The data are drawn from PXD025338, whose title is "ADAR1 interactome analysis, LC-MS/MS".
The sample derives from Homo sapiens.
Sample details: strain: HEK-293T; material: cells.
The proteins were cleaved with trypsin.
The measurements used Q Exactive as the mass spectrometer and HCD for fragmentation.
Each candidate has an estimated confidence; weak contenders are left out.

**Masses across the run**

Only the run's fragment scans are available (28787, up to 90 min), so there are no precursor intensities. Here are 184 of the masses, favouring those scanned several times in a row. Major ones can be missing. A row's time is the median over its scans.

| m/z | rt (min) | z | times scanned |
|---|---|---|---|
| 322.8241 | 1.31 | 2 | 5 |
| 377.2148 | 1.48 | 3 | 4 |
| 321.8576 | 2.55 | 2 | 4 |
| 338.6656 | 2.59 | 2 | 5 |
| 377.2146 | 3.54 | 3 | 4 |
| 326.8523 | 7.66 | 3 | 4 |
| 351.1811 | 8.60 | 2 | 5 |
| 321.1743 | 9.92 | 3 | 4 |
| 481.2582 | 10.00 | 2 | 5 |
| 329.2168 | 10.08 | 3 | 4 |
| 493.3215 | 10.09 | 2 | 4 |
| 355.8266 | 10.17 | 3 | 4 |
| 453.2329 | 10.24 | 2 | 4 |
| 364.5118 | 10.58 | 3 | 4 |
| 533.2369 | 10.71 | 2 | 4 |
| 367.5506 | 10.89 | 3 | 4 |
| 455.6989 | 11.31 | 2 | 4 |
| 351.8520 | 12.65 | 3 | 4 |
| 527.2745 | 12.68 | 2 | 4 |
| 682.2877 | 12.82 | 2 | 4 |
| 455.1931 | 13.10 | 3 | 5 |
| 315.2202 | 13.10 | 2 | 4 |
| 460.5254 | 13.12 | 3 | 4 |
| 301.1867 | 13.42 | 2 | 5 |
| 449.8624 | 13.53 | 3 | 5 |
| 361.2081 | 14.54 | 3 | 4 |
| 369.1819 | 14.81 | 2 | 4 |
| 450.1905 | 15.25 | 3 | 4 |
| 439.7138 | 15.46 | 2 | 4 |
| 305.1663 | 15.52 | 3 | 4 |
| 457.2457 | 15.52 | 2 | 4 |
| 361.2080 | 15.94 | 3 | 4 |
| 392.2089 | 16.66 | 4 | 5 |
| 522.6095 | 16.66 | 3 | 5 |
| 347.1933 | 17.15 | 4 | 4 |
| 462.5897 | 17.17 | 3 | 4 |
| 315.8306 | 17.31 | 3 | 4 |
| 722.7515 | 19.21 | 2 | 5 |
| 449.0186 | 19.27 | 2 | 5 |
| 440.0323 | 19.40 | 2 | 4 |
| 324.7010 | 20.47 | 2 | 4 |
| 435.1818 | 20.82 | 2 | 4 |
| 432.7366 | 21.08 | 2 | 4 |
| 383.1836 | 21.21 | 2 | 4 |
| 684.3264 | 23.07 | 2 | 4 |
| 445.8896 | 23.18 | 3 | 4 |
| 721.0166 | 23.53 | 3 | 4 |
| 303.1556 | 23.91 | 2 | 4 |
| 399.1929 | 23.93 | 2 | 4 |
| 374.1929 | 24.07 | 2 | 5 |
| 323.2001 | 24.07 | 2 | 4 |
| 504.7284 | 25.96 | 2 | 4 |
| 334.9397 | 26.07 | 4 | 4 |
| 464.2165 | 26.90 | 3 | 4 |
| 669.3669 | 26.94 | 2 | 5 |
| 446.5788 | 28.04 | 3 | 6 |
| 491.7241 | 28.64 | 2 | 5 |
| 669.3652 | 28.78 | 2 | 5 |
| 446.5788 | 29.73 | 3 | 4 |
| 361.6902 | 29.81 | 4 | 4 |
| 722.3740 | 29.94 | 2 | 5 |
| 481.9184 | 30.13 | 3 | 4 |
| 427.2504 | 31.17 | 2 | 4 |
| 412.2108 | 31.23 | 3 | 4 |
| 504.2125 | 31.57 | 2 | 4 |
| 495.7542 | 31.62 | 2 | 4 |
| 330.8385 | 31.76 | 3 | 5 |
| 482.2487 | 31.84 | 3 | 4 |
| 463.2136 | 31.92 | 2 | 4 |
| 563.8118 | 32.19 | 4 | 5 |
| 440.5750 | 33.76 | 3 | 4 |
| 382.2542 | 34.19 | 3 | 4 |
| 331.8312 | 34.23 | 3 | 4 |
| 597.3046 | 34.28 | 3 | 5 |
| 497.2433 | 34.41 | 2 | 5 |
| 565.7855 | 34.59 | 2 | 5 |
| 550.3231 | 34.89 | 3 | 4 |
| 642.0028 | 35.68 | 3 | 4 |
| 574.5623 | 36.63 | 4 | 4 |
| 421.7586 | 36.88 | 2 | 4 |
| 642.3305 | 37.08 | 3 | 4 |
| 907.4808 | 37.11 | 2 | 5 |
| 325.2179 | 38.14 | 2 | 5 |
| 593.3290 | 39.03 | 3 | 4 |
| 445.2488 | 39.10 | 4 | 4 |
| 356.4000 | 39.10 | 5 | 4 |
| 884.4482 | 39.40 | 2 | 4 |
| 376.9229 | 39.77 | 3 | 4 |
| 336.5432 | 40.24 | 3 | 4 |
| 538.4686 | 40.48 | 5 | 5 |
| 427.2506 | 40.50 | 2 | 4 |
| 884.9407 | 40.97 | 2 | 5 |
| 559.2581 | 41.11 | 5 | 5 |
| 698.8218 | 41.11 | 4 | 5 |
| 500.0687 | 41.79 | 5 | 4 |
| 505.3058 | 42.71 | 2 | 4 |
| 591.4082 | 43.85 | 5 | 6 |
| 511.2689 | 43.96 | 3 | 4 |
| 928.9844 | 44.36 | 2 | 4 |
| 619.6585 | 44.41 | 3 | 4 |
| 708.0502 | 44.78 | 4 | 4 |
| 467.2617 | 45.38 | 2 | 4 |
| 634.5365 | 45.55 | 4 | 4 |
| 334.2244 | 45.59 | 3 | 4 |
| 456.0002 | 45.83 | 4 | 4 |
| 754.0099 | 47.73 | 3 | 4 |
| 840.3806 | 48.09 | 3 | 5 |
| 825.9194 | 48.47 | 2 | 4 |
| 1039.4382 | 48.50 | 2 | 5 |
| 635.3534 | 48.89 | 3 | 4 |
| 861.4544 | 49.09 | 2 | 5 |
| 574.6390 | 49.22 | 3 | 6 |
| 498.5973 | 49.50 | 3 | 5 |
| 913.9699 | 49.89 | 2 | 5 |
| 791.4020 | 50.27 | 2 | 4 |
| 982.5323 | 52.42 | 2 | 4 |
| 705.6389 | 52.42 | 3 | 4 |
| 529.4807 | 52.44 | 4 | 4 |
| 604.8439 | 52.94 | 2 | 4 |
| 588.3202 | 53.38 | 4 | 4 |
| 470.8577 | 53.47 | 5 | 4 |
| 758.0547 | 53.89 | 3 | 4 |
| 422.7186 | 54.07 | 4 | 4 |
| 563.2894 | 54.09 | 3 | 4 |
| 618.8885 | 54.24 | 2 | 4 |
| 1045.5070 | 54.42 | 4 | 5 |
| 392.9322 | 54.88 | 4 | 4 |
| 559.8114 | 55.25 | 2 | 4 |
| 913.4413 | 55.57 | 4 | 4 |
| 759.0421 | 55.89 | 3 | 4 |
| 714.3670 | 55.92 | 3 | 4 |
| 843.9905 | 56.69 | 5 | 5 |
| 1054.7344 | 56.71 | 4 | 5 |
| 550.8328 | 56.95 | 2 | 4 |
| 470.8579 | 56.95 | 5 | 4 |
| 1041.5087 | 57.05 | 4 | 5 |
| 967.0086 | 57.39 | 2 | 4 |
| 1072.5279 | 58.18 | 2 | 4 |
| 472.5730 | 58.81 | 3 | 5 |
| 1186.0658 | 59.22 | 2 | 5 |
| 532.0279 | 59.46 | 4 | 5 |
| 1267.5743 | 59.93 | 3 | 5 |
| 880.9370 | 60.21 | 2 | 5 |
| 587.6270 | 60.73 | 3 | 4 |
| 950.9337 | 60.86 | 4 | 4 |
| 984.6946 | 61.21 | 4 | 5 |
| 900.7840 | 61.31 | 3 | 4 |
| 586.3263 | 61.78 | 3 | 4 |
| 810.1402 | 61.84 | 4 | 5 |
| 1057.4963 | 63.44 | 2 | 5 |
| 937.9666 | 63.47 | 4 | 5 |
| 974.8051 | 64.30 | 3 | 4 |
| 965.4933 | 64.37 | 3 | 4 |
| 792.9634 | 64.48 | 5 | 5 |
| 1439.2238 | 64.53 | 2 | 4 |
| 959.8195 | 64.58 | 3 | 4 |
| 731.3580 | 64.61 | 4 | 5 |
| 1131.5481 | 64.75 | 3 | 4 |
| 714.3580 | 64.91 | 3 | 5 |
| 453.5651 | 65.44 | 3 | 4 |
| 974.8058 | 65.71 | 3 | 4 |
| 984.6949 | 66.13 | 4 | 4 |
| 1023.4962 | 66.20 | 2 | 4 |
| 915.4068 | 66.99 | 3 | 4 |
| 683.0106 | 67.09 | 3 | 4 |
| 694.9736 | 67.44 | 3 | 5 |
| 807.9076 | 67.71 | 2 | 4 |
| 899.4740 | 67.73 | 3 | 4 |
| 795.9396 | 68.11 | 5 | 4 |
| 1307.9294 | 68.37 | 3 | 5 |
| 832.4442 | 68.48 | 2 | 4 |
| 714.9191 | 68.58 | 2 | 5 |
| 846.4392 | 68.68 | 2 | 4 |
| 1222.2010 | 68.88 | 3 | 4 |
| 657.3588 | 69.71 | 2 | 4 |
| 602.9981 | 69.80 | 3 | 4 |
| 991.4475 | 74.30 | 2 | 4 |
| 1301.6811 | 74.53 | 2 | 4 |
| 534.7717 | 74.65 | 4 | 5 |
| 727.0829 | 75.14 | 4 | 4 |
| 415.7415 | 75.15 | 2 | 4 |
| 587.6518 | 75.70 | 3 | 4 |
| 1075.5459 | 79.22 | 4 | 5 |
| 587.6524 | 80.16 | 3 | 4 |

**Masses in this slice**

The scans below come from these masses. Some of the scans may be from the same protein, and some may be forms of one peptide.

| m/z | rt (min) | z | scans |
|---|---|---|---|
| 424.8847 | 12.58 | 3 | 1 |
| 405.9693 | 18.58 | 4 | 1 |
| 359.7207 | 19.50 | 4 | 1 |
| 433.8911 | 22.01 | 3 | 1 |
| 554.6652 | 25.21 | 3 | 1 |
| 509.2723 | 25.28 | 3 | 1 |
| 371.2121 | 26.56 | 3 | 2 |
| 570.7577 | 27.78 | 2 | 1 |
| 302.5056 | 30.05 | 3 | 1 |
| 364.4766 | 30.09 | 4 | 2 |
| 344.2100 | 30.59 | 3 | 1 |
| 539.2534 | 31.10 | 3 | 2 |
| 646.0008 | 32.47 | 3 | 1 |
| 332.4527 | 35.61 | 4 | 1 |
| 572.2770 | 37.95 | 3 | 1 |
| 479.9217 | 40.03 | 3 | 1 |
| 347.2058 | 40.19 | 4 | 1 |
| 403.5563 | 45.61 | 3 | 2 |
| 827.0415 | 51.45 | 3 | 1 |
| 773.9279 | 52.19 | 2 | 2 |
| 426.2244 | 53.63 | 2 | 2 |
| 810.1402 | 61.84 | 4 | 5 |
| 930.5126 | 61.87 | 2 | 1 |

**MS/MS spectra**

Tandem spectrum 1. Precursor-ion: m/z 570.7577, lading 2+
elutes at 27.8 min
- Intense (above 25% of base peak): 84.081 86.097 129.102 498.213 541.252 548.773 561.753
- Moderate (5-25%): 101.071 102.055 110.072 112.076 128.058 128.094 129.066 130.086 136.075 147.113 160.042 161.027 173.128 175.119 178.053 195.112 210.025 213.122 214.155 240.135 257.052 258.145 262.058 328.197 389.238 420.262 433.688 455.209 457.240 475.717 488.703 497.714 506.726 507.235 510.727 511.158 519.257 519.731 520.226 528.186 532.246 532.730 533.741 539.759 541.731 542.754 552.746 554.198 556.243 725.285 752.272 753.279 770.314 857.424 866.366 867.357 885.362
Sequence: GAKAEEILEK with an iron(III) ion in place of three protons (+52.911 Da) (unlocalised)
Confidence in the match: 90%
Ion assignments: 147.113 (y1 +K), 389.238 (y3 +LE), 506.726 (y8 2+), 129.066 (b2 +GA), 328.197 (b4 +KA), 457.240 (b5 +E), 752.272 (b7 +E(fe)I), 497.714 (b9 2+ +LE), 129.102 (y1-H2O), 130.086 (y1-NH3), 258.145 (y2-H2O), 498.213 (y8-NH3 2+), 533.741 (y9-NH3 2+), 240.135 (b3-NH3), 488.703 (b9-H2O 2+), 101.071 (a2), 561.753 (precursor-H2O 2+), 84.081 (imm K-NH3), 86.097 (imm L/I), 102.055 (imm E)

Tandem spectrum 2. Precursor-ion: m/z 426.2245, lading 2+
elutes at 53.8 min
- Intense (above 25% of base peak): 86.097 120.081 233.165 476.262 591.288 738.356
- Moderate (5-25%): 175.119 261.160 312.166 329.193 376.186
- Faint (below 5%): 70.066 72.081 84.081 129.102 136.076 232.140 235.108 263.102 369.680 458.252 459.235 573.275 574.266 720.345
Sequence: LFDFPGR
Confidence in the match: 99%
Ion assignments: 175.119 (y1 +R), 232.140 (y2 +G), 329.193 (y3 +P), 476.262 (y4 +F), 591.288 (y5 +D), 738.356 (y6 +F), 369.680 (y6 2+), 261.160 (b2 +LF), 376.186 (b3 +D), 312.166 (y3-NH3), 458.252 (y4-H2O), 459.235 (y4-NH3), 573.275 (y5-H2O), 574.266 (y5-NH3), 720.345 (y6-H2O), 233.165 (a2), 235.108 (internal FD-CO), 263.102 (internal FD), 70.066 (imm P), 86.097 (imm L/I), 120.081 (imm F)

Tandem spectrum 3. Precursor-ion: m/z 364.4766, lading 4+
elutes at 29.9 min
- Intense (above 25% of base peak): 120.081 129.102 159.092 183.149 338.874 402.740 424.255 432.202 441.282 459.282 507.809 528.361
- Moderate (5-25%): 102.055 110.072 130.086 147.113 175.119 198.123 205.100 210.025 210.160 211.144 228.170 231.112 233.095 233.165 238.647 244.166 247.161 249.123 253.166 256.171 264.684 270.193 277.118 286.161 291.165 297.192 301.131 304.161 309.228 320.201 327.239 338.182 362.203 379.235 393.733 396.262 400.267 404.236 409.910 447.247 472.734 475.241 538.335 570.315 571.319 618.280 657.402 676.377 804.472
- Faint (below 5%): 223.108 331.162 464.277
Sequence: KVVNPLFEKRPK
Confidence in the match: 99%
Ion assignments: 147.113 (y1 +K), 244.166 (y2 +P), 400.267 (y3 +R), 528.361 (y4 +K), 264.684 (y4 2+), 657.402 (y5 +E), 804.472 (y6 +F), 402.740 (y6 2+), 459.282 (y7 2+ +L), 507.809 (y8 2+ +P), 338.874 (y8 3+), 409.910 (y10 3+ +VN), 228.170 (b2 +KV), 327.239 (b3 +V), 441.282 (b4 +N), 538.335 (b5 +P), 129.102 (y1-H2O), 130.086 (y1-NH3), 256.171 (y4-NH3 2+), 320.201 (y5-H2O 2+), 393.733 (y6-H2O 2+), 210.160 (b2-H2O), 211.144 (b2-NH3), 309.228 (b3-H2O), 424.255 (b4-NH3), 249.123 (internal FE-CO), 277.118 (internal FE), 102.055 (imm E), 120.081 (imm F)
Probably mixed in: HSIHWPC(cam)R (3+, m/z 364.84): 175.119 (y1), 338.182 (b3), 432.202 (y3), 475.241 (b4), 618.280 (y4)

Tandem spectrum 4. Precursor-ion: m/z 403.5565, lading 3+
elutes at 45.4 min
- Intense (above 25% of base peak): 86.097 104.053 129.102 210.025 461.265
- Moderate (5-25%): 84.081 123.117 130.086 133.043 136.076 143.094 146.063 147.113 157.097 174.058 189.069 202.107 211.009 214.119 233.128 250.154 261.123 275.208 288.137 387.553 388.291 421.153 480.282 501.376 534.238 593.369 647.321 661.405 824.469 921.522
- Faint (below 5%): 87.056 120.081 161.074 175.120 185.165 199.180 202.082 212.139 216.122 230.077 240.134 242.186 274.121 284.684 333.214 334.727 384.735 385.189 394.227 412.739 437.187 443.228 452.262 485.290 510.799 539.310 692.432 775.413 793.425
Sequence: MGVPYCIIKGK
Confidence in the match: 98%
Ion assignments: 147.113 (y1 +K), 661.405 (y6), 824.469 (y7 +Y), 412.739 (y7 2+), 921.522 (y8 +P), 461.265 (y8 2+), 510.799 (y9 2+ +V), 539.310 (y10 2+ +G), 189.069 (b2 +MG), 288.137 (b3 +V), 385.189 (b4 +P), 129.102 (y1-H2O), 130.086 (y1-NH3), 161.074 (a2), 157.097 (internal GV), 233.128 (internal PY-CO), 242.186 (internal IK), 261.123 (internal PY), 84.081 (imm K-NH3), 86.097 (imm L/I), 104.053 (imm M), 136.076 (imm Y)

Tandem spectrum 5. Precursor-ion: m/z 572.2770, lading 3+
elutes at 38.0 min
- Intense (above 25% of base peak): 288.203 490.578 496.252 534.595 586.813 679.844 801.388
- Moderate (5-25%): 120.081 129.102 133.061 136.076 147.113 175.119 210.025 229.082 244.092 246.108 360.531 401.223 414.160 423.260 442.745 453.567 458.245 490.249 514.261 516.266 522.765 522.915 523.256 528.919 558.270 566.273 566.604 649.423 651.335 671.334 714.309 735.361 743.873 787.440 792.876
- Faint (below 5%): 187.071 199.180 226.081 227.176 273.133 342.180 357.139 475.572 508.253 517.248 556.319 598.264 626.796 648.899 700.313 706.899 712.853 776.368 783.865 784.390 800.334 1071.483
Sequence: (ac)-ADQGEKENPMRELR
Confidence in the match: 99%
Ion assignments: 175.119 (y1 +R), 288.203 (y2 +L), 401.223 (y6 2+), 458.245 (y7 2+ +N), 522.765 (y8 2+ +E), 586.813 (y9 2+ +K), 651.335 (y10 2+ +E), 679.844 (y11 2+ +G), 453.567 (y11 3+), 743.873 (y12 2+ +Q), 496.252 (y12 3+), 801.388 (y13 2+ +D), 534.595 (y13 3+), 229.082 (b2 +(ac)-AD), 357.139 (b3 +Q), 414.160 (b4 +G), 800.334 (b7 +EKE), 714.309 (b12 2+), 556.319 (y4-NH3), 671.334 (y11-NH3 2+), 735.361 (y12-NH3 2+), 792.876 (y13-NH3 2+), 566.273 (precursor-H2O 3+), 566.604 (precursor-NH3 3+), 187.071 (internal GE), 244.092 (internal DQ)

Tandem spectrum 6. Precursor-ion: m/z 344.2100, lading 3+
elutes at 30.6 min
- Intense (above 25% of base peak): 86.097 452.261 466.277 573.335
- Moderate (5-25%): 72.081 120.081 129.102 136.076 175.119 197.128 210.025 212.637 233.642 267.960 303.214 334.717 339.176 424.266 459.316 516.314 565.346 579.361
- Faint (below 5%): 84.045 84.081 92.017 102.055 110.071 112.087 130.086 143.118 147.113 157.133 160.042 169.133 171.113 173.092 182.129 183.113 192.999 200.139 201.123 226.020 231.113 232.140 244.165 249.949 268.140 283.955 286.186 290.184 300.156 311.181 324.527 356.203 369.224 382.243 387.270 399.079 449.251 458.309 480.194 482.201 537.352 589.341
Sequence: (pyro)-QRAILYKR
Confidence in the match: 99%
Ion assignments: 175.119 (y1 +R), 303.214 (y2 +K), 466.277 (y3 +Y), 233.642 (y3 2+), 579.361 (y4 +L), 290.184 (y4 2+), 382.243 (y6 2+ +AI), 268.140 (b2 +(pyro)-QR), 339.176 (b3 +A), 452.261 (b4 +I), 565.346 (b5 +L), 286.186 (y2-NH3), 449.251 (y3-NH3), 84.045 (a1), 311.181 (a3), 424.266 (a4), 537.352 (a5), 84.081 (imm K-NH3), 86.097 (imm L/I), 112.087 (imm R-NH3), 136.076 (imm Y)

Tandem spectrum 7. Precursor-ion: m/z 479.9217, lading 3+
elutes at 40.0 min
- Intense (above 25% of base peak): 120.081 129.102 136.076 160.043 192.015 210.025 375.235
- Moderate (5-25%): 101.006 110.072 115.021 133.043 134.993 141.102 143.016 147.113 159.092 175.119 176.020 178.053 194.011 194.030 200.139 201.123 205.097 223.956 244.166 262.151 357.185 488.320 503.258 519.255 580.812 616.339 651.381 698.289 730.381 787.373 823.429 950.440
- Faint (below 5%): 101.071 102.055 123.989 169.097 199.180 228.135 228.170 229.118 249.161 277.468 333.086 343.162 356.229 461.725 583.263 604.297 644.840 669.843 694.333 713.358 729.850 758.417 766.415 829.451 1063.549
Sequence: VKQVC(cam)GDYLLSR
Confidence in the match: 99%
Ion assignments: 175.119 (y1 +R), 262.151 (y2 +S), 375.235 (y3 +L), 488.320 (y4 +L), 651.381 (y5 +Y), 766.415 (y6 +D), 823.429 (y7 +G), 669.843 (y11 2+), 228.170 (b2 +VK), 356.229 (b3 +Q), 787.373 (b7), 950.440 (b8 +Y), 333.086 (internal C(cam)GD), 101.071 (imm Q), 133.043 (imm C(cam)), 136.076 (imm Y)

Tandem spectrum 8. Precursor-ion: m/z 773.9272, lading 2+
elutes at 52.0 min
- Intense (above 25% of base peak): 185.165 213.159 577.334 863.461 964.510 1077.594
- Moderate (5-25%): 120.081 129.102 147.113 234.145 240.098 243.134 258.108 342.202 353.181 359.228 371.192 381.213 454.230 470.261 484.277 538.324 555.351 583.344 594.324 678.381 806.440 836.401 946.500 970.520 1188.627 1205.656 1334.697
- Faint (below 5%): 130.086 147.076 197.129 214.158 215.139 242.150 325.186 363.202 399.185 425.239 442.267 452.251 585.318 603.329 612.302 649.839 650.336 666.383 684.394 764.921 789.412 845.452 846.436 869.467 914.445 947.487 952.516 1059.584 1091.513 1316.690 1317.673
Sequence: VLEQLTGQTPVFSK
Confidence in the match: 99%
Ion assignments: 147.113 (y1 +K), 234.145 (y2 +S), 381.213 (y3 +F), 577.334 (y5 +PV), 678.381 (y6 +T), 806.440 (y7 +Q), 863.461 (y8 +G), 964.510 (y9 +T), 1077.594 (y10 +L), 1205.656 (y11 +Q), 603.329 (y11 2+), 1334.697 (y12 +E), 213.159 (b2 +VL), 342.202 (b3 +E), 470.261 (b4 +Q), 583.344 (b5 +L), 684.394 (b6 +T), 869.467 (b8 +GQ), 970.520 (b9 +T), 129.102 (y1-H2O), 130.086 (y1-NH3), 363.202 (y3-H2O), 789.412 (y7-NH3), 845.452 (y8-H2O), 846.436 (y8-NH3), 946.500 (y9-H2O), 947.487 (y9-NH3), 1059.584 (y10-H2O), 1188.627 (y11-NH3), 594.324 (y11-H2O 2+), 1316.690 (y12-H2O), 1317.673 (y12-NH3), 452.251 (b4-H2O), 666.383 (b6-H2O), 952.516 (b9-H2O), 185.165 (a2), 442.267 (a4), 555.351 (a5), 764.921 (precursor-H2O 2+), 197.129 (internal PV), 215.139 (internal LT), 240.098 (internal EQ-H2O), 242.150 (internal QL), 243.134 (internal LE), 258.108 (internal EQ), 353.181 (internal LEQ-H2O), 371.192 (internal LEQ), 484.277 (internal LEQL), 120.081 (imm F)

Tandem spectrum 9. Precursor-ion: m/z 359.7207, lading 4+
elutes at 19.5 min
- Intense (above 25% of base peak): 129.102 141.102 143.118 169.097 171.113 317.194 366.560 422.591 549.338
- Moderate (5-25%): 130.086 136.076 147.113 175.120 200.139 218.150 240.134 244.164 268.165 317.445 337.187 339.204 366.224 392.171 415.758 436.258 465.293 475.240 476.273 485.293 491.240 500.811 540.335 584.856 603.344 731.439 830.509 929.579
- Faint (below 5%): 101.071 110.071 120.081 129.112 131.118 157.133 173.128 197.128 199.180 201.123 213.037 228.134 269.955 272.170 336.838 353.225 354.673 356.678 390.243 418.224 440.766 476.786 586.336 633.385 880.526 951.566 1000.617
Sequence: VAPAPAVVKKQEAK
Confidence in the match: 99%
Ion assignments: 147.113 (y1 +K), 218.150 (y2 +A), 603.344 (y5 +KQE), 731.439 (y6 +K), 366.224 (y6 2+), 830.509 (y7 +V), 415.758 (y7 2+), 929.579 (y8 +V), 465.293 (y8 2+), 1000.617 (y9 +A), 500.811 (y9 2+), 549.338 (y10 2+ +P), 366.560 (y10 3+), 584.856 (y11 2+ +A), 390.243 (y11 3+), 633.385 (y12 2+ +P), 422.591 (y12 3+), 317.194 (y12 4+), 171.113 (b2 +VA), 268.165 (b3 +P), 339.204 (b4 +A), 436.258 (b5 +P), 129.102 (y1-H2O), 130.086 (y1-NH3), 200.139 (y2-H2O), 201.123 (y2-NH3), 540.335 (y10-H2O 2+), 143.118 (a2), 141.102 (internal AP-CO), 169.097 (internal AP), 240.134 (internal APA), 337.187 (internal APAP), 101.071 (imm Q), 317.445 (y12 4+ isotope)

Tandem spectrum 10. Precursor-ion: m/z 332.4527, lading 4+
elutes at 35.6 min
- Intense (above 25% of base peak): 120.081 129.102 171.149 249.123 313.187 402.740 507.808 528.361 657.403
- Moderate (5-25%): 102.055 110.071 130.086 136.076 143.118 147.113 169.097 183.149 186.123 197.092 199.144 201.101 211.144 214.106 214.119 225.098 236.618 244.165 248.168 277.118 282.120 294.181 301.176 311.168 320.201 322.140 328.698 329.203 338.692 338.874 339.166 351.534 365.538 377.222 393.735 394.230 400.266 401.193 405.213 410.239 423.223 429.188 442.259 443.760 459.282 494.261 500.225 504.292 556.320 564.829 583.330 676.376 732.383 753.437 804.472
Relative to scan 3, the neutral mass is about 128.10 Da lighter. The peaks in common include that scan's y3, y4, y5, y6, y6 2+, y7 2+, y8 2+ and y8 3+. Shifted by that mass: scan 3's b3 to 199.144 (b2 here), b4 to 313.187 (b3 here), b5 to 410.239 (b4 here).
Sequence: VVNPLFEKRPK
Confidence in the match: 99%
Ion assignments: 147.113 (y1 +K), 244.165 (y2 +P), 400.266 (y3 +R), 528.361 (y4 +K), 657.403 (y5 +E), 329.203 (y5 2+), 804.472 (y6 +F), 402.740 (y6 2+), 459.282 (y7 2+ +L), 507.808 (y8 2+ +P), 338.874 (y8 3+), 564.829 (y9 2+ +N), 199.144 (b2 +VV), 313.187 (b3 +N), 410.239 (b4 +P), 394.230 (b10 3+), 129.102 (y1-H2O), 130.086 (y1-NH3), 320.201 (y5-H2O 2+), 393.735 (y6-H2O 2+), 556.320 (y9-NH3 2+), 171.149 (a2), 183.149 (internal PL-CO), 186.123 (internal VN-CO), 211.144 (internal PL), 214.119 (internal VN), 249.123 (internal FE-CO), 277.118 (internal FE), 405.213 (internal FEK), 102.055 (imm E), 120.081 (imm F)
Probably mixed in: SHGFAAEFK (3+, m/z 331.83): 225.098 (b2), 282.120 (b3), 294.181 (y2), 423.223 (y3), 429.188 (b4), 494.261 (y4), 500.225 (b5)

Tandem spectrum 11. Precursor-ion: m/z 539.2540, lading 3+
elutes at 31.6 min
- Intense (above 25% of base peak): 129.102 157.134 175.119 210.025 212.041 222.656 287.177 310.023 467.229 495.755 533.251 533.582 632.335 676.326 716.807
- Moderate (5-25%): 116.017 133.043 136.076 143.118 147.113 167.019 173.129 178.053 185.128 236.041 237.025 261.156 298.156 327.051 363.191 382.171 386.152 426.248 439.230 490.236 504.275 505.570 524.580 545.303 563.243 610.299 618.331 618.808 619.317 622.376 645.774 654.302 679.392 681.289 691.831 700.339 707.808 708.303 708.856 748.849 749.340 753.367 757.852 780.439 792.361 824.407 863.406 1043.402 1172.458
Sequence: TN(deam)YNDRYDEIRR
Confidence in the match: 99%
Ion assignments: 175.119 (y1 +R), 222.656 (y3 2+ +IR), 287.177 (y4 2+ +E), 504.275 (y7 2+ +RYD), 618.808 (y9 2+ +ND), 700.339 (y10 2+ +Y), 467.229 (y10 3+), 757.852 (y11 2+ +N(deam)), 505.570 (y11 3+), 1043.402 (b8), 1172.458 (b9 +E), 495.755 (y7-NH3 2+), 610.299 (y9-NH3 2+), 691.831 (y10-NH3 2+), 748.849 (y11-H2O 2+), 749.340 (y11-NH3 2+), 533.251 (precursor-H2O 3+), 533.582 (precursor-NH3 3+), 136.076 (imm Y)

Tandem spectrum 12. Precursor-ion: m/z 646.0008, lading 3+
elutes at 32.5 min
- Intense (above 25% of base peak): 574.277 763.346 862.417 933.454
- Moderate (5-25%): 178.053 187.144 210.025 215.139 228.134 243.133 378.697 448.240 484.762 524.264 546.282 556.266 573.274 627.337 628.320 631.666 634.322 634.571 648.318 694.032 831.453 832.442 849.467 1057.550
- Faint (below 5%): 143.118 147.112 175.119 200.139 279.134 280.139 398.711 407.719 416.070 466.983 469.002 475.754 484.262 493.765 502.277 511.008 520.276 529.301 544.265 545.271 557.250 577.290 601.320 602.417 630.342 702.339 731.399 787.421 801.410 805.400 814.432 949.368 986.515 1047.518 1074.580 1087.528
Sequence: TLKGETTTK(carb)AVDAETAEK
Confidence in the match: 90%
Ion assignments: 147.112 (y1 +K), 448.240 (y4 +TAE), 577.290 (y5 +E), 648.318 (y6 +A), 763.346 (y7 +D), 862.417 (y8 +V), 933.454 (y9 +A), 215.139 (b2 +TL), 529.301 (b5 +KGE), 630.342 (b6 +T), 731.399 (b7 +T), 832.442 (b8 +T), 502.277 (b9 2+ +K(carb)), 1074.580 (b10 +A), 280.139 (y5-H2O 2+), 1087.528 (y10-NH3), 544.265 (y10-NH3 2+), 814.432 (b8-H2O), 407.719 (b8-H2O 2+), 986.515 (b9-NH3), 493.765 (b9-NH3 2+), 1057.550 (b10-NH3), 187.144 (a2)

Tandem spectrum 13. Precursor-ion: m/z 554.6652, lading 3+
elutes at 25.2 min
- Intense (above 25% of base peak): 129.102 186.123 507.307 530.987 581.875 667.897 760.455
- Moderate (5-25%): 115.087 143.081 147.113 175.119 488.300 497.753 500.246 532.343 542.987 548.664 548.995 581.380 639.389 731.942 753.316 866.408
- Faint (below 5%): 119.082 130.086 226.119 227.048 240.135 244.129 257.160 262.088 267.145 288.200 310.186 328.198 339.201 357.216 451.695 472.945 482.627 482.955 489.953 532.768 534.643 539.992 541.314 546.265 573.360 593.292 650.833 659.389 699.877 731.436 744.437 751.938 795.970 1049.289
Sequence: AAGKGDVPTKRPPVLR
Confidence in the match: 99%
Ion assignments: 175.119 (y1 +R), 288.200 (y2 +L), 581.380 (y5 +PPV), 532.343 (y9 2+), 581.875 (y10 2+ +V), 639.389 (y11 2+ +D), 667.897 (y12 2+ +G), 731.942 (y13 2+ +K), 488.300 (y13 3+), 760.455 (y14 2+ +G), 507.307 (y14 3+), 795.970 (y15 2+ +A), 530.987 (y15 3+), 143.081 (b2 +AA), 328.198 (b4 +GK), 500.246 (b6 +GD), 541.314 (b11 2+), 744.437 (b15 2+), 573.360 (y10-NH3 2+), 659.389 (y12-NH3 2+), 751.938 (y14-NH3 2+), 310.186 (b4-H2O), 115.087 (a2), 548.664 (precursor-H2O 3+), 548.995 (precursor-NH3 3+), 186.123 (internal GK), 257.160 (internal AGK)

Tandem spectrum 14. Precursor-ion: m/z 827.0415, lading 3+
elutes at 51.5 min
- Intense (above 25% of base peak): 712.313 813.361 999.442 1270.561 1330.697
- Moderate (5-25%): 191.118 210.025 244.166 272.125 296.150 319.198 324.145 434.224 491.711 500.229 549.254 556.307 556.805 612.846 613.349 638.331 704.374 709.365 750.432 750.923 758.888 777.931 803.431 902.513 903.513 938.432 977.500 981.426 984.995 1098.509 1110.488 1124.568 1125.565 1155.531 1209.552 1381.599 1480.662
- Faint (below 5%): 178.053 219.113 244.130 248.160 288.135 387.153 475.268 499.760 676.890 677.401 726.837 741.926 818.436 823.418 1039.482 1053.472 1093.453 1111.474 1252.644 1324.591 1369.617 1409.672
Sequence: AFKQYANDN(deam)GVDGVWTYDDATK
Confidence in the match: 98%
Ion assignments: 248.160 (y2 +TK), 319.198 (y3 +A), 434.224 (y4 +D), 549.254 (y5 +D), 712.313 (y6 +Y), 813.361 (y7 +T), 999.442 (y8 +W), 500.229 (y8 2+), 1098.509 (y9 +V), 1155.531 (y10 +G), 1270.561 (y11 +D), 1369.617 (y12 +V), 219.113 (b2 +AF), 475.268 (b4 +KQ), 638.331 (b5 +Y), 709.365 (b6 +A), 823.418 (b7 +N), 938.432 (b8 +D), 1053.472 (b9 +N(deam)), 1110.488 (b10 +G), 1209.552 (b11 +V), 1324.591 (b12 +D), 1381.599 (b13 +G), 1480.662 (b14 +V), 981.426 (y8-H2O), 491.711 (y8-NH3 2+), 1093.453 (b10-NH3), 191.118 (a2), 272.125 (internal N(deam)GV), 288.135 (internal WT), 387.153 (internal DN(deam)GV)

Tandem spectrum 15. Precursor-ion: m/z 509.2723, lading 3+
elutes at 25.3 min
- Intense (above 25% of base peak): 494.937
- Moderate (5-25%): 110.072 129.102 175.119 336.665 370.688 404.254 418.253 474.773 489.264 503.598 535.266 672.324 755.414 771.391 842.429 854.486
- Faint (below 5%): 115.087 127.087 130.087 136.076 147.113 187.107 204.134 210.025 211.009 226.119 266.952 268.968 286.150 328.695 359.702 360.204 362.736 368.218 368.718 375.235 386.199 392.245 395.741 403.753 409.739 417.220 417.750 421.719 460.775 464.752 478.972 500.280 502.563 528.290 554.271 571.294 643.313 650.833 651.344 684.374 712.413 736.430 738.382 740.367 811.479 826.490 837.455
Sequence: RNEK(carb)IAVHC(cam)TVR
Confidence in the match: 65%
Competing matches: (carb)-RNEKIAVHC(cam)TVR, 20%
The site of the modification is ambiguous.
Ion assignments under the best match: 175.119 (y1 +R), 375.235 (y3 +TV), 535.266 (y4 +C(cam)), 672.324 (y5 +H), 336.665 (y5 2+), 771.391 (y6 +V), 386.199 (y6 2+), 842.429 (y7 +A), 421.719 (y7 2+), 571.294 (b4), 286.150 (b4 2+), 684.374 (b5 +I), 755.414 (b6 +A), 854.486 (b7 +V), 554.271 (b4-NH3), 738.382 (b6-NH3), 837.455 (b7-NH3), 826.490 (a7), 503.598 (precursor-NH3 3+), 110.072 (imm H)

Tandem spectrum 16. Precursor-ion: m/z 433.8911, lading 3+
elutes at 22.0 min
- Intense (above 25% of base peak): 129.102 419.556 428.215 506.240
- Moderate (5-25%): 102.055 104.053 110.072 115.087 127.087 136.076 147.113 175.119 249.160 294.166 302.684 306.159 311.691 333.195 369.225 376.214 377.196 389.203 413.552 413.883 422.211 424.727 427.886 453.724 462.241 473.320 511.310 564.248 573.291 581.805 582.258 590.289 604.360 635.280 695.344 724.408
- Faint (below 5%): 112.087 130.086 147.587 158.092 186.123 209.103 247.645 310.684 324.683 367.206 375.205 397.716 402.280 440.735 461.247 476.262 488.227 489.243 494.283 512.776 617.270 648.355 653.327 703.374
Sequence: HRISK(carb)EEAMR
Confidence in the match: 90%
Ion assignments: 175.119 (y1 +R), 306.159 (y2 +M), 377.196 (y3 +A), 506.240 (y4 +E), 635.280 (y5 +E), 581.805 (y9 2+), 294.166 (b2 +HR), 147.587 (b2 2+), 494.283 (b4 +IS), 247.645 (b4 2+), 333.195 (b5 2+ +K(carb)), 397.716 (b6 2+ +E), 462.241 (b7 2+ +E), 158.092 (y1-NH3), 488.227 (y4-H2O), 617.270 (y5-H2O), 573.291 (y9-NH3 2+), 648.355 (b5-NH3), 324.683 (b5-NH3 2+), 389.203 (b6-NH3 2+), 453.724 (b7-NH3 2+), 489.243 (b8-NH3 2+), 427.886 (precursor-H2O 3+), 428.215 (precursor-NH3 3+), 102.055 (imm E), 104.053 (imm M), 110.072 (imm H), 112.087 (imm R-NH3)

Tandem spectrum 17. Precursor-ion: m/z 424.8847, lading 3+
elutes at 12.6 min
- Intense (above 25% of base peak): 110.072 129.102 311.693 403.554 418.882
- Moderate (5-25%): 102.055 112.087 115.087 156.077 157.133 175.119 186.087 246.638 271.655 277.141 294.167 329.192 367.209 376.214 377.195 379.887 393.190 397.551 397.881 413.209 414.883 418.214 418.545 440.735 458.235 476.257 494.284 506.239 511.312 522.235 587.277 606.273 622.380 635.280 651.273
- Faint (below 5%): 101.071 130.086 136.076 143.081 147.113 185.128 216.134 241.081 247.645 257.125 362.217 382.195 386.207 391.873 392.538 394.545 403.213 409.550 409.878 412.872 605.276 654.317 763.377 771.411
Compared with scan 16, this peptide measures about 27.02 Da lighter. Recurring here: that scan's b2, b4, b4 2+ and y1.
Sequence: HRISKEEAM(ox)R
Confidence in the match: 90%
Ion assignments: 175.119 (y1 +R), 393.190 (y3 +AM(ox)), 522.235 (y4 +E), 651.273 (y5 +E), 294.167 (b2 +HR), 494.284 (b4 +IS), 247.645 (b4 2+), 622.380 (b5 +K), 311.693 (b5 2+), 376.214 (b6 2+ +E), 440.735 (b7 2+ +E), 476.257 (b8 2+ +A), 329.192 (y3-CH4SO), 458.235 (y4-CH4SO), 587.277 (y5-CH4SO), 277.141 (b2-NH3), 367.209 (b6-H2O 2+), 403.554 (precursor-CH4SO 3+), 418.882 (precursor-H2O 3+), 102.055 (imm E), 110.072 (imm H), 112.087 (imm R-NH3)

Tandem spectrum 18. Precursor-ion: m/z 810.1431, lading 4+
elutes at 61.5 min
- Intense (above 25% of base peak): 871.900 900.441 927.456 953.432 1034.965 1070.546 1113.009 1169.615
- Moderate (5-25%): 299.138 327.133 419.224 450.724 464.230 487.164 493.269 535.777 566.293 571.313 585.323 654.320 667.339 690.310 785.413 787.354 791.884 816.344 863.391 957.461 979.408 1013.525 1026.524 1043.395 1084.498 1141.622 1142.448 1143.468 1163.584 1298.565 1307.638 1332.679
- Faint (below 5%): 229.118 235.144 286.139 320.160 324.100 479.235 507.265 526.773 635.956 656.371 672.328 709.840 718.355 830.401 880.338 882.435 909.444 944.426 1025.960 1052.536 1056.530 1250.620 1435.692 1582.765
Sequence: ISRVEAEDVGVYYC(cam)AN(deam)LQELPYTFGGGTK
Confidence in the match: 45%
Competing matches: ISRVEAEDVGVYYC(cam)ANLQELPYTFGGGTK via the M+1 peak, 25%; ISRVEAEDVGVYYC(cam)ANLQ(deam)ELPYTFGGGTK, 10%
Ion assignments under the best match: 419.224 (y5), 566.293 (y6 +F), 667.339 (y7 +T), 830.401 (y8 +Y), 927.456 (y9 +P), 464.230 (y9 2+), 656.371 (b6), 785.413 (b7 +E), 900.441 (b8 +D), 450.724 (b8 2+), 1056.530 (b10 +VG), 909.444 (y9-H2O), 882.435 (b8-H2O), 320.160 (internal GVY), 487.164 (internal YYC(cam))

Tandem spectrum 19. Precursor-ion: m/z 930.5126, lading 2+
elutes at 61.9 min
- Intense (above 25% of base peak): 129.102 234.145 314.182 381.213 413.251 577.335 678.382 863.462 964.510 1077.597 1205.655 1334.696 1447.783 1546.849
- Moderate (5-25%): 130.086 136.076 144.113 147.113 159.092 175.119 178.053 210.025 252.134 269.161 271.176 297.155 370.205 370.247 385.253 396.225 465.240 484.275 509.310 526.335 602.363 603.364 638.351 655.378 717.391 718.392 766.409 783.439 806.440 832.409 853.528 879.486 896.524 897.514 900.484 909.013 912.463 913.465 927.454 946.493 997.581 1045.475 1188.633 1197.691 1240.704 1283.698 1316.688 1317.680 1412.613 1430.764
Relative to scan 8, the neutral mass is about 313.17 Da heavier. Recurring here: scan 8's y5, y6, y7, y8, y9, y10, y11 and y12. Shifted by that mass: that scan's b2 to 526.335 (b5 here), b3 to 655.378 (b6 here), b4 to 783.439 (b7 here), b5 to 896.524 (b8 here), b9 to 1283.698 (b12 here).
Sequence: AAK(carb)VLEQLTGQTPVFSK
Confidence in the match: 65%
Competing matches: (carb)-AAKVLEQLTGQTPVFSK, 25%
The site of the modification is ambiguous.
Ion assignments under the best match: 147.113 (y1 +K), 234.145 (y2 +S), 381.213 (y3 +F), 577.335 (y5 +PV), 678.382 (y6 +T), 806.440 (y7 +Q), 863.462 (y8 +G), 964.510 (y9 +T), 1077.597 (y10 +L), 1205.655 (y11 +Q), 1334.696 (y12 +E), 1447.783 (y13 +L), 1546.849 (y14 +V), 314.182 (b3 +AAK(carb)), 413.251 (b4 +V), 526.335 (b5 +L), 655.378 (b6 +E), 783.439 (b7 +Q), 896.524 (b8 +L), 1283.698 (b12), 129.102 (y1-H2O), 130.086 (y1-NH3), 946.493 (y9-H2O), 1188.633 (y11-NH3), 1316.688 (y12-H2O), 1317.680 (y12-NH3), 1430.764 (y13-NH3), 297.155 (b3-NH3), 396.225 (b4-NH3), 509.310 (b5-NH3), 638.351 (b6-NH3), 766.409 (b7-NH3), 879.486 (b8-NH3), 385.253 (a4), 271.176 (internal K(carb)V), 484.275 (internal LEQL)

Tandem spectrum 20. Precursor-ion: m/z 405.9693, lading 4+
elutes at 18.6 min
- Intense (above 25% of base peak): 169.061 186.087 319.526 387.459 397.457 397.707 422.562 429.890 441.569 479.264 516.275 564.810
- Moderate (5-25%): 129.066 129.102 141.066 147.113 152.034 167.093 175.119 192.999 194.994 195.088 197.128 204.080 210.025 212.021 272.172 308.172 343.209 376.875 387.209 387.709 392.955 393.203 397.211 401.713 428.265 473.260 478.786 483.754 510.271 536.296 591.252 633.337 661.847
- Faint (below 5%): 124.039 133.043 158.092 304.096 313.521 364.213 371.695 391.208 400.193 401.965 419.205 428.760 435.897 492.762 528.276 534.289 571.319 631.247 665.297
Sequence: GQLGHGDTKRVEAPR
Confidence in the match: 99%
Ion assignments: 175.119 (y1 +R), 272.172 (y2 +P), 343.209 (y3 +A), 571.319 (y5 +VE), 364.213 (y6 2+ +R), 428.265 (y7 2+ +K), 478.786 (y8 2+ +T), 319.526 (y8 3+), 536.296 (y9 2+ +D), 564.810 (y10 2+ +G), 376.875 (y10 3+), 633.337 (y11 2+ +H), 422.562 (y11 3+), 661.847 (y12 2+ +G), 441.569 (y12 3+), 479.264 (y13 3+ +L), 186.087 (b2 +GQ), 665.297 (b7), 169.061 (b2-NH3), 158.092 (a2), 401.713 (precursor-NH3 4+), 167.093 (internal GH-CO), 195.088 (internal GH), 308.172 (internal LGH), 397.211 (internal VEAP), 401.965 (precursor-NH3 4+ isotope)

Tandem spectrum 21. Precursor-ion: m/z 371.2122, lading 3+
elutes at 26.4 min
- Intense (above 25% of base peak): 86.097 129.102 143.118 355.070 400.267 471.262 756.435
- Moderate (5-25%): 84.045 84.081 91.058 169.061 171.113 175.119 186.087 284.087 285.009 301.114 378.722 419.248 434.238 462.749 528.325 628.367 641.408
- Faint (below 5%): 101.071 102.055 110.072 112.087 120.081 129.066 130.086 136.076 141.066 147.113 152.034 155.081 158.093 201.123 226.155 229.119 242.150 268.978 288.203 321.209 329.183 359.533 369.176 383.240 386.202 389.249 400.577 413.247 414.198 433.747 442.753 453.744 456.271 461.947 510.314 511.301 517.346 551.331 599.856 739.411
Sequence: GIGQDIQPKR
Confidence in the match: 99%
Ion assignments: 175.119 (y1 +R), 400.267 (y3 +PK), 528.325 (y4 +Q), 641.408 (y5 +I), 321.209 (y5 2+), 756.435 (y6 +D), 378.722 (y6 2+), 442.753 (y7 2+ +Q), 471.262 (y8 2+ +G), 171.113 (b2 +GI), 158.093 (y1-NH3), 383.240 (y3-NH3), 510.314 (y4-H2O), 511.301 (y4-NH3), 739.411 (y6-NH3), 433.747 (y7-H2O 2+), 434.238 (y7-NH3 2+), 462.749 (y8-NH3 2+), 143.118 (a2), 186.087 (internal GQ), 201.123 (internal DI-CO), 226.155 (internal PK), 229.119 (internal DI), 242.150 (internal IQ), 301.114 (internal GQD), 414.198 (internal IGQD), 84.045 (imm Q-NH3), 84.081 (imm K-NH3), 86.097 (imm L/I), 101.071 (imm Q), 112.087 (imm R-NH3)

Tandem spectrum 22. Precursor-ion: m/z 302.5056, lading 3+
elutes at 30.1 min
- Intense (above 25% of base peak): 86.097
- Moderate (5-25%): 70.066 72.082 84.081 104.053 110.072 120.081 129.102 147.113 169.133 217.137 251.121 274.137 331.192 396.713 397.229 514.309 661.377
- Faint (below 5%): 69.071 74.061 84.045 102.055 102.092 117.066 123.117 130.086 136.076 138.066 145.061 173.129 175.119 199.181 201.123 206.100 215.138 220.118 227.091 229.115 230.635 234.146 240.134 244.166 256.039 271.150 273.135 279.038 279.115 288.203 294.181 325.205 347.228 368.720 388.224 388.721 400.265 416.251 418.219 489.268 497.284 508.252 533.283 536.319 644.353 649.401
Sequence: IMFNRPK
Confidence in the match: 99%
Ion assignments: 147.113 (y1 +K), 74.061 (y1 2+), 244.166 (y2 +P), 400.265 (y3 +R), 514.309 (y4 +N), 661.377 (y5 +F), 331.192 (y5 2+), 396.713 (y6 2+ +M), 129.102 (y1-H2O), 130.086 (y1-NH3), 497.284 (y4-NH3), 644.353 (y5-NH3), 217.137 (a2), 251.121 (internal MF-CO), 271.150 (internal NR), 279.115 (internal MF), 418.219 (internal FNR), 70.066 (imm P), 84.081 (imm K-NH3), 86.097 (imm L/I), 104.053 (imm M), 120.081 (imm F)

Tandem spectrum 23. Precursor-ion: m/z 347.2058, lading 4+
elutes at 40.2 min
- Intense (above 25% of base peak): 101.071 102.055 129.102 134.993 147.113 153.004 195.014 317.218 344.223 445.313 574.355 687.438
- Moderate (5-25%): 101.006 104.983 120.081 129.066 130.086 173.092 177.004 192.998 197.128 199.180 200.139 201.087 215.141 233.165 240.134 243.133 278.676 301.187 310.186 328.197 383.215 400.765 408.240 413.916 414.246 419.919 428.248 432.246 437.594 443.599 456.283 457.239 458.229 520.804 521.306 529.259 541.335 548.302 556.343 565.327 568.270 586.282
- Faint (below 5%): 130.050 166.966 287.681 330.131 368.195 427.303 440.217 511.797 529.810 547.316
Compared with scan 1, the neutral mass is about 245.29 Da heavier. Recurring here: scan 1's b2, b4, b5 and y1.
Sequence: GAKAEEILEKGLK
Confidence in the match: 99%
Ion assignments: 147.113 (y1 +K), 317.218 (y3 +GL), 445.313 (y4 +K), 574.355 (y5 +E), 287.681 (y5 2+), 687.438 (y6 +L), 344.223 (y6 2+), 400.765 (y7 2+ +I), 529.810 (y9 2+ +EE), 565.327 (y10 2+ +A), 419.919 (y11 3+ +K), 443.599 (y12 3+ +A), 129.066 (b2 +GA), 328.197 (b4 +KA), 457.239 (b5 +E), 586.282 (b6 +E), 129.102 (y1-H2O), 130.086 (y1-NH3), 427.303 (y4-H2O), 556.343 (y5-H2O), 278.676 (y5-H2O 2+), 456.283 (y8-H2O 2+), 520.804 (y9-H2O 2+), 240.134 (b3-NH3), 120.081 (b3-H2O 2+), 310.186 (b4-H2O), 440.217 (b5-NH3), 568.270 (b6-H2O), 101.071 (a2), 173.092 (internal AE-CO), 200.139 (internal AK), 201.087 (internal AE), 243.133 (internal EI), 330.131 (internal AEE), 428.248 (internal LEKG), 102.055 (imm E), 521.306 (y9-H2O 2+ isotope)

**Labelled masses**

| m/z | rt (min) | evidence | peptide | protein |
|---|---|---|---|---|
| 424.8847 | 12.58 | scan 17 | HRISKEEAM(ox)R | RPL11 |
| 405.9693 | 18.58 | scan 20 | GQLGHGDTKRVEAPR | RCC2 |
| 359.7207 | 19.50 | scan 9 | VAPAPAVVKKQEAK | RPL7A |
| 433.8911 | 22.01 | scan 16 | HRISK(carb)EEAMR | RPL11 |
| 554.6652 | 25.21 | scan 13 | AAGKGDVPTKRPPVLR | RPL7A |
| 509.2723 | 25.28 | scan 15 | RNEK(carb)IAVHC(cam)TVR (site uncertain) | RPL11 |
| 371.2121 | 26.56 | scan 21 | GIGQDIQPKR | RPL7A |
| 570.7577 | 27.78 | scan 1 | GAKAEEILEK and an iron(III) ion in place of three protons (+52.911 Da), position not fixed by the fragments | RPL11 |
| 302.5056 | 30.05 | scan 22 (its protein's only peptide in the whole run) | IMFNRPK | ECI2 (rests on one peptide) |
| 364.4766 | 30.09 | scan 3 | KVVNPLFEKRPK | RPL7A |
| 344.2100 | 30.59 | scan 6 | (pyro)-QRAILYKR | RPL7A |
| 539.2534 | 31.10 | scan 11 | TN(deam)YNDRYDEIRR | RPL7A |
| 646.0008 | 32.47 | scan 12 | TLKGETTTK(carb)AVDAETAEK | spg of Streptococcus sp., a contaminant |
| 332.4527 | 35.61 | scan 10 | VVNPLFEKRPK | RPL7A |
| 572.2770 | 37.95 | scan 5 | (ac)-ADQGEKENPMRELR | a variant or close relative of RPL11 |
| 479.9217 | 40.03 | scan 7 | VKQVC(cam)GDYLLSR | IVNS1ABP |
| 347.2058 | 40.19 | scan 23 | GAKAEEILEKGLK | RPL11 |
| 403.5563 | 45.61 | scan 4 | MGVPYCIIKGK | RPL7A |
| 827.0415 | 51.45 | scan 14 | AFKQYANDN(deam)GVDGVWTYDDATK | spg of Streptococcus sp., a contaminant |
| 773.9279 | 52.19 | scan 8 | VLEQLTGQTPVFSK | RPL11 |
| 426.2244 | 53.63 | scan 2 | LFDFPGR | RCC2 |
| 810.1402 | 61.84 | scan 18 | ISRVEAEDVGVYYC(cam)AN(deam)LQELPYTFGGGTK (modification uncertain) | - |
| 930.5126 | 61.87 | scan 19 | AAK(carb)VLEQLTGQTPVFSK (site uncertain) | RPL11 |

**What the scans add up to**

- Scans 1, 5, 8, 15, 16, 17, 19 and 23: 7 peptides of Large ribosomal subunit protein uL5 (RPL11, P62913) or of its close relatives.
- Scans 2 and 20: 2 peptides of Protein RCC2 (RCC2, Q9P258). These scans cover residues 180-194 and 378-384 of its 522 residues.
- Scans 3, 4, 6, 9, 10, 11, 13 and 21: 8 peptides of Large ribosomal subunit protein eL8 (RPL7A, P62424). These scans cover residues 12-37, 40-49, 66-73, 122-137, 177-187 and 224-235 of its 266 residues.
- Scans 12 and 14: 2 peptides of Immunoglobulin G-binding protein G (spg, P06654, Streptococcus sp.), a common contaminant. These scans cover residues 307-346 of its 448 residues.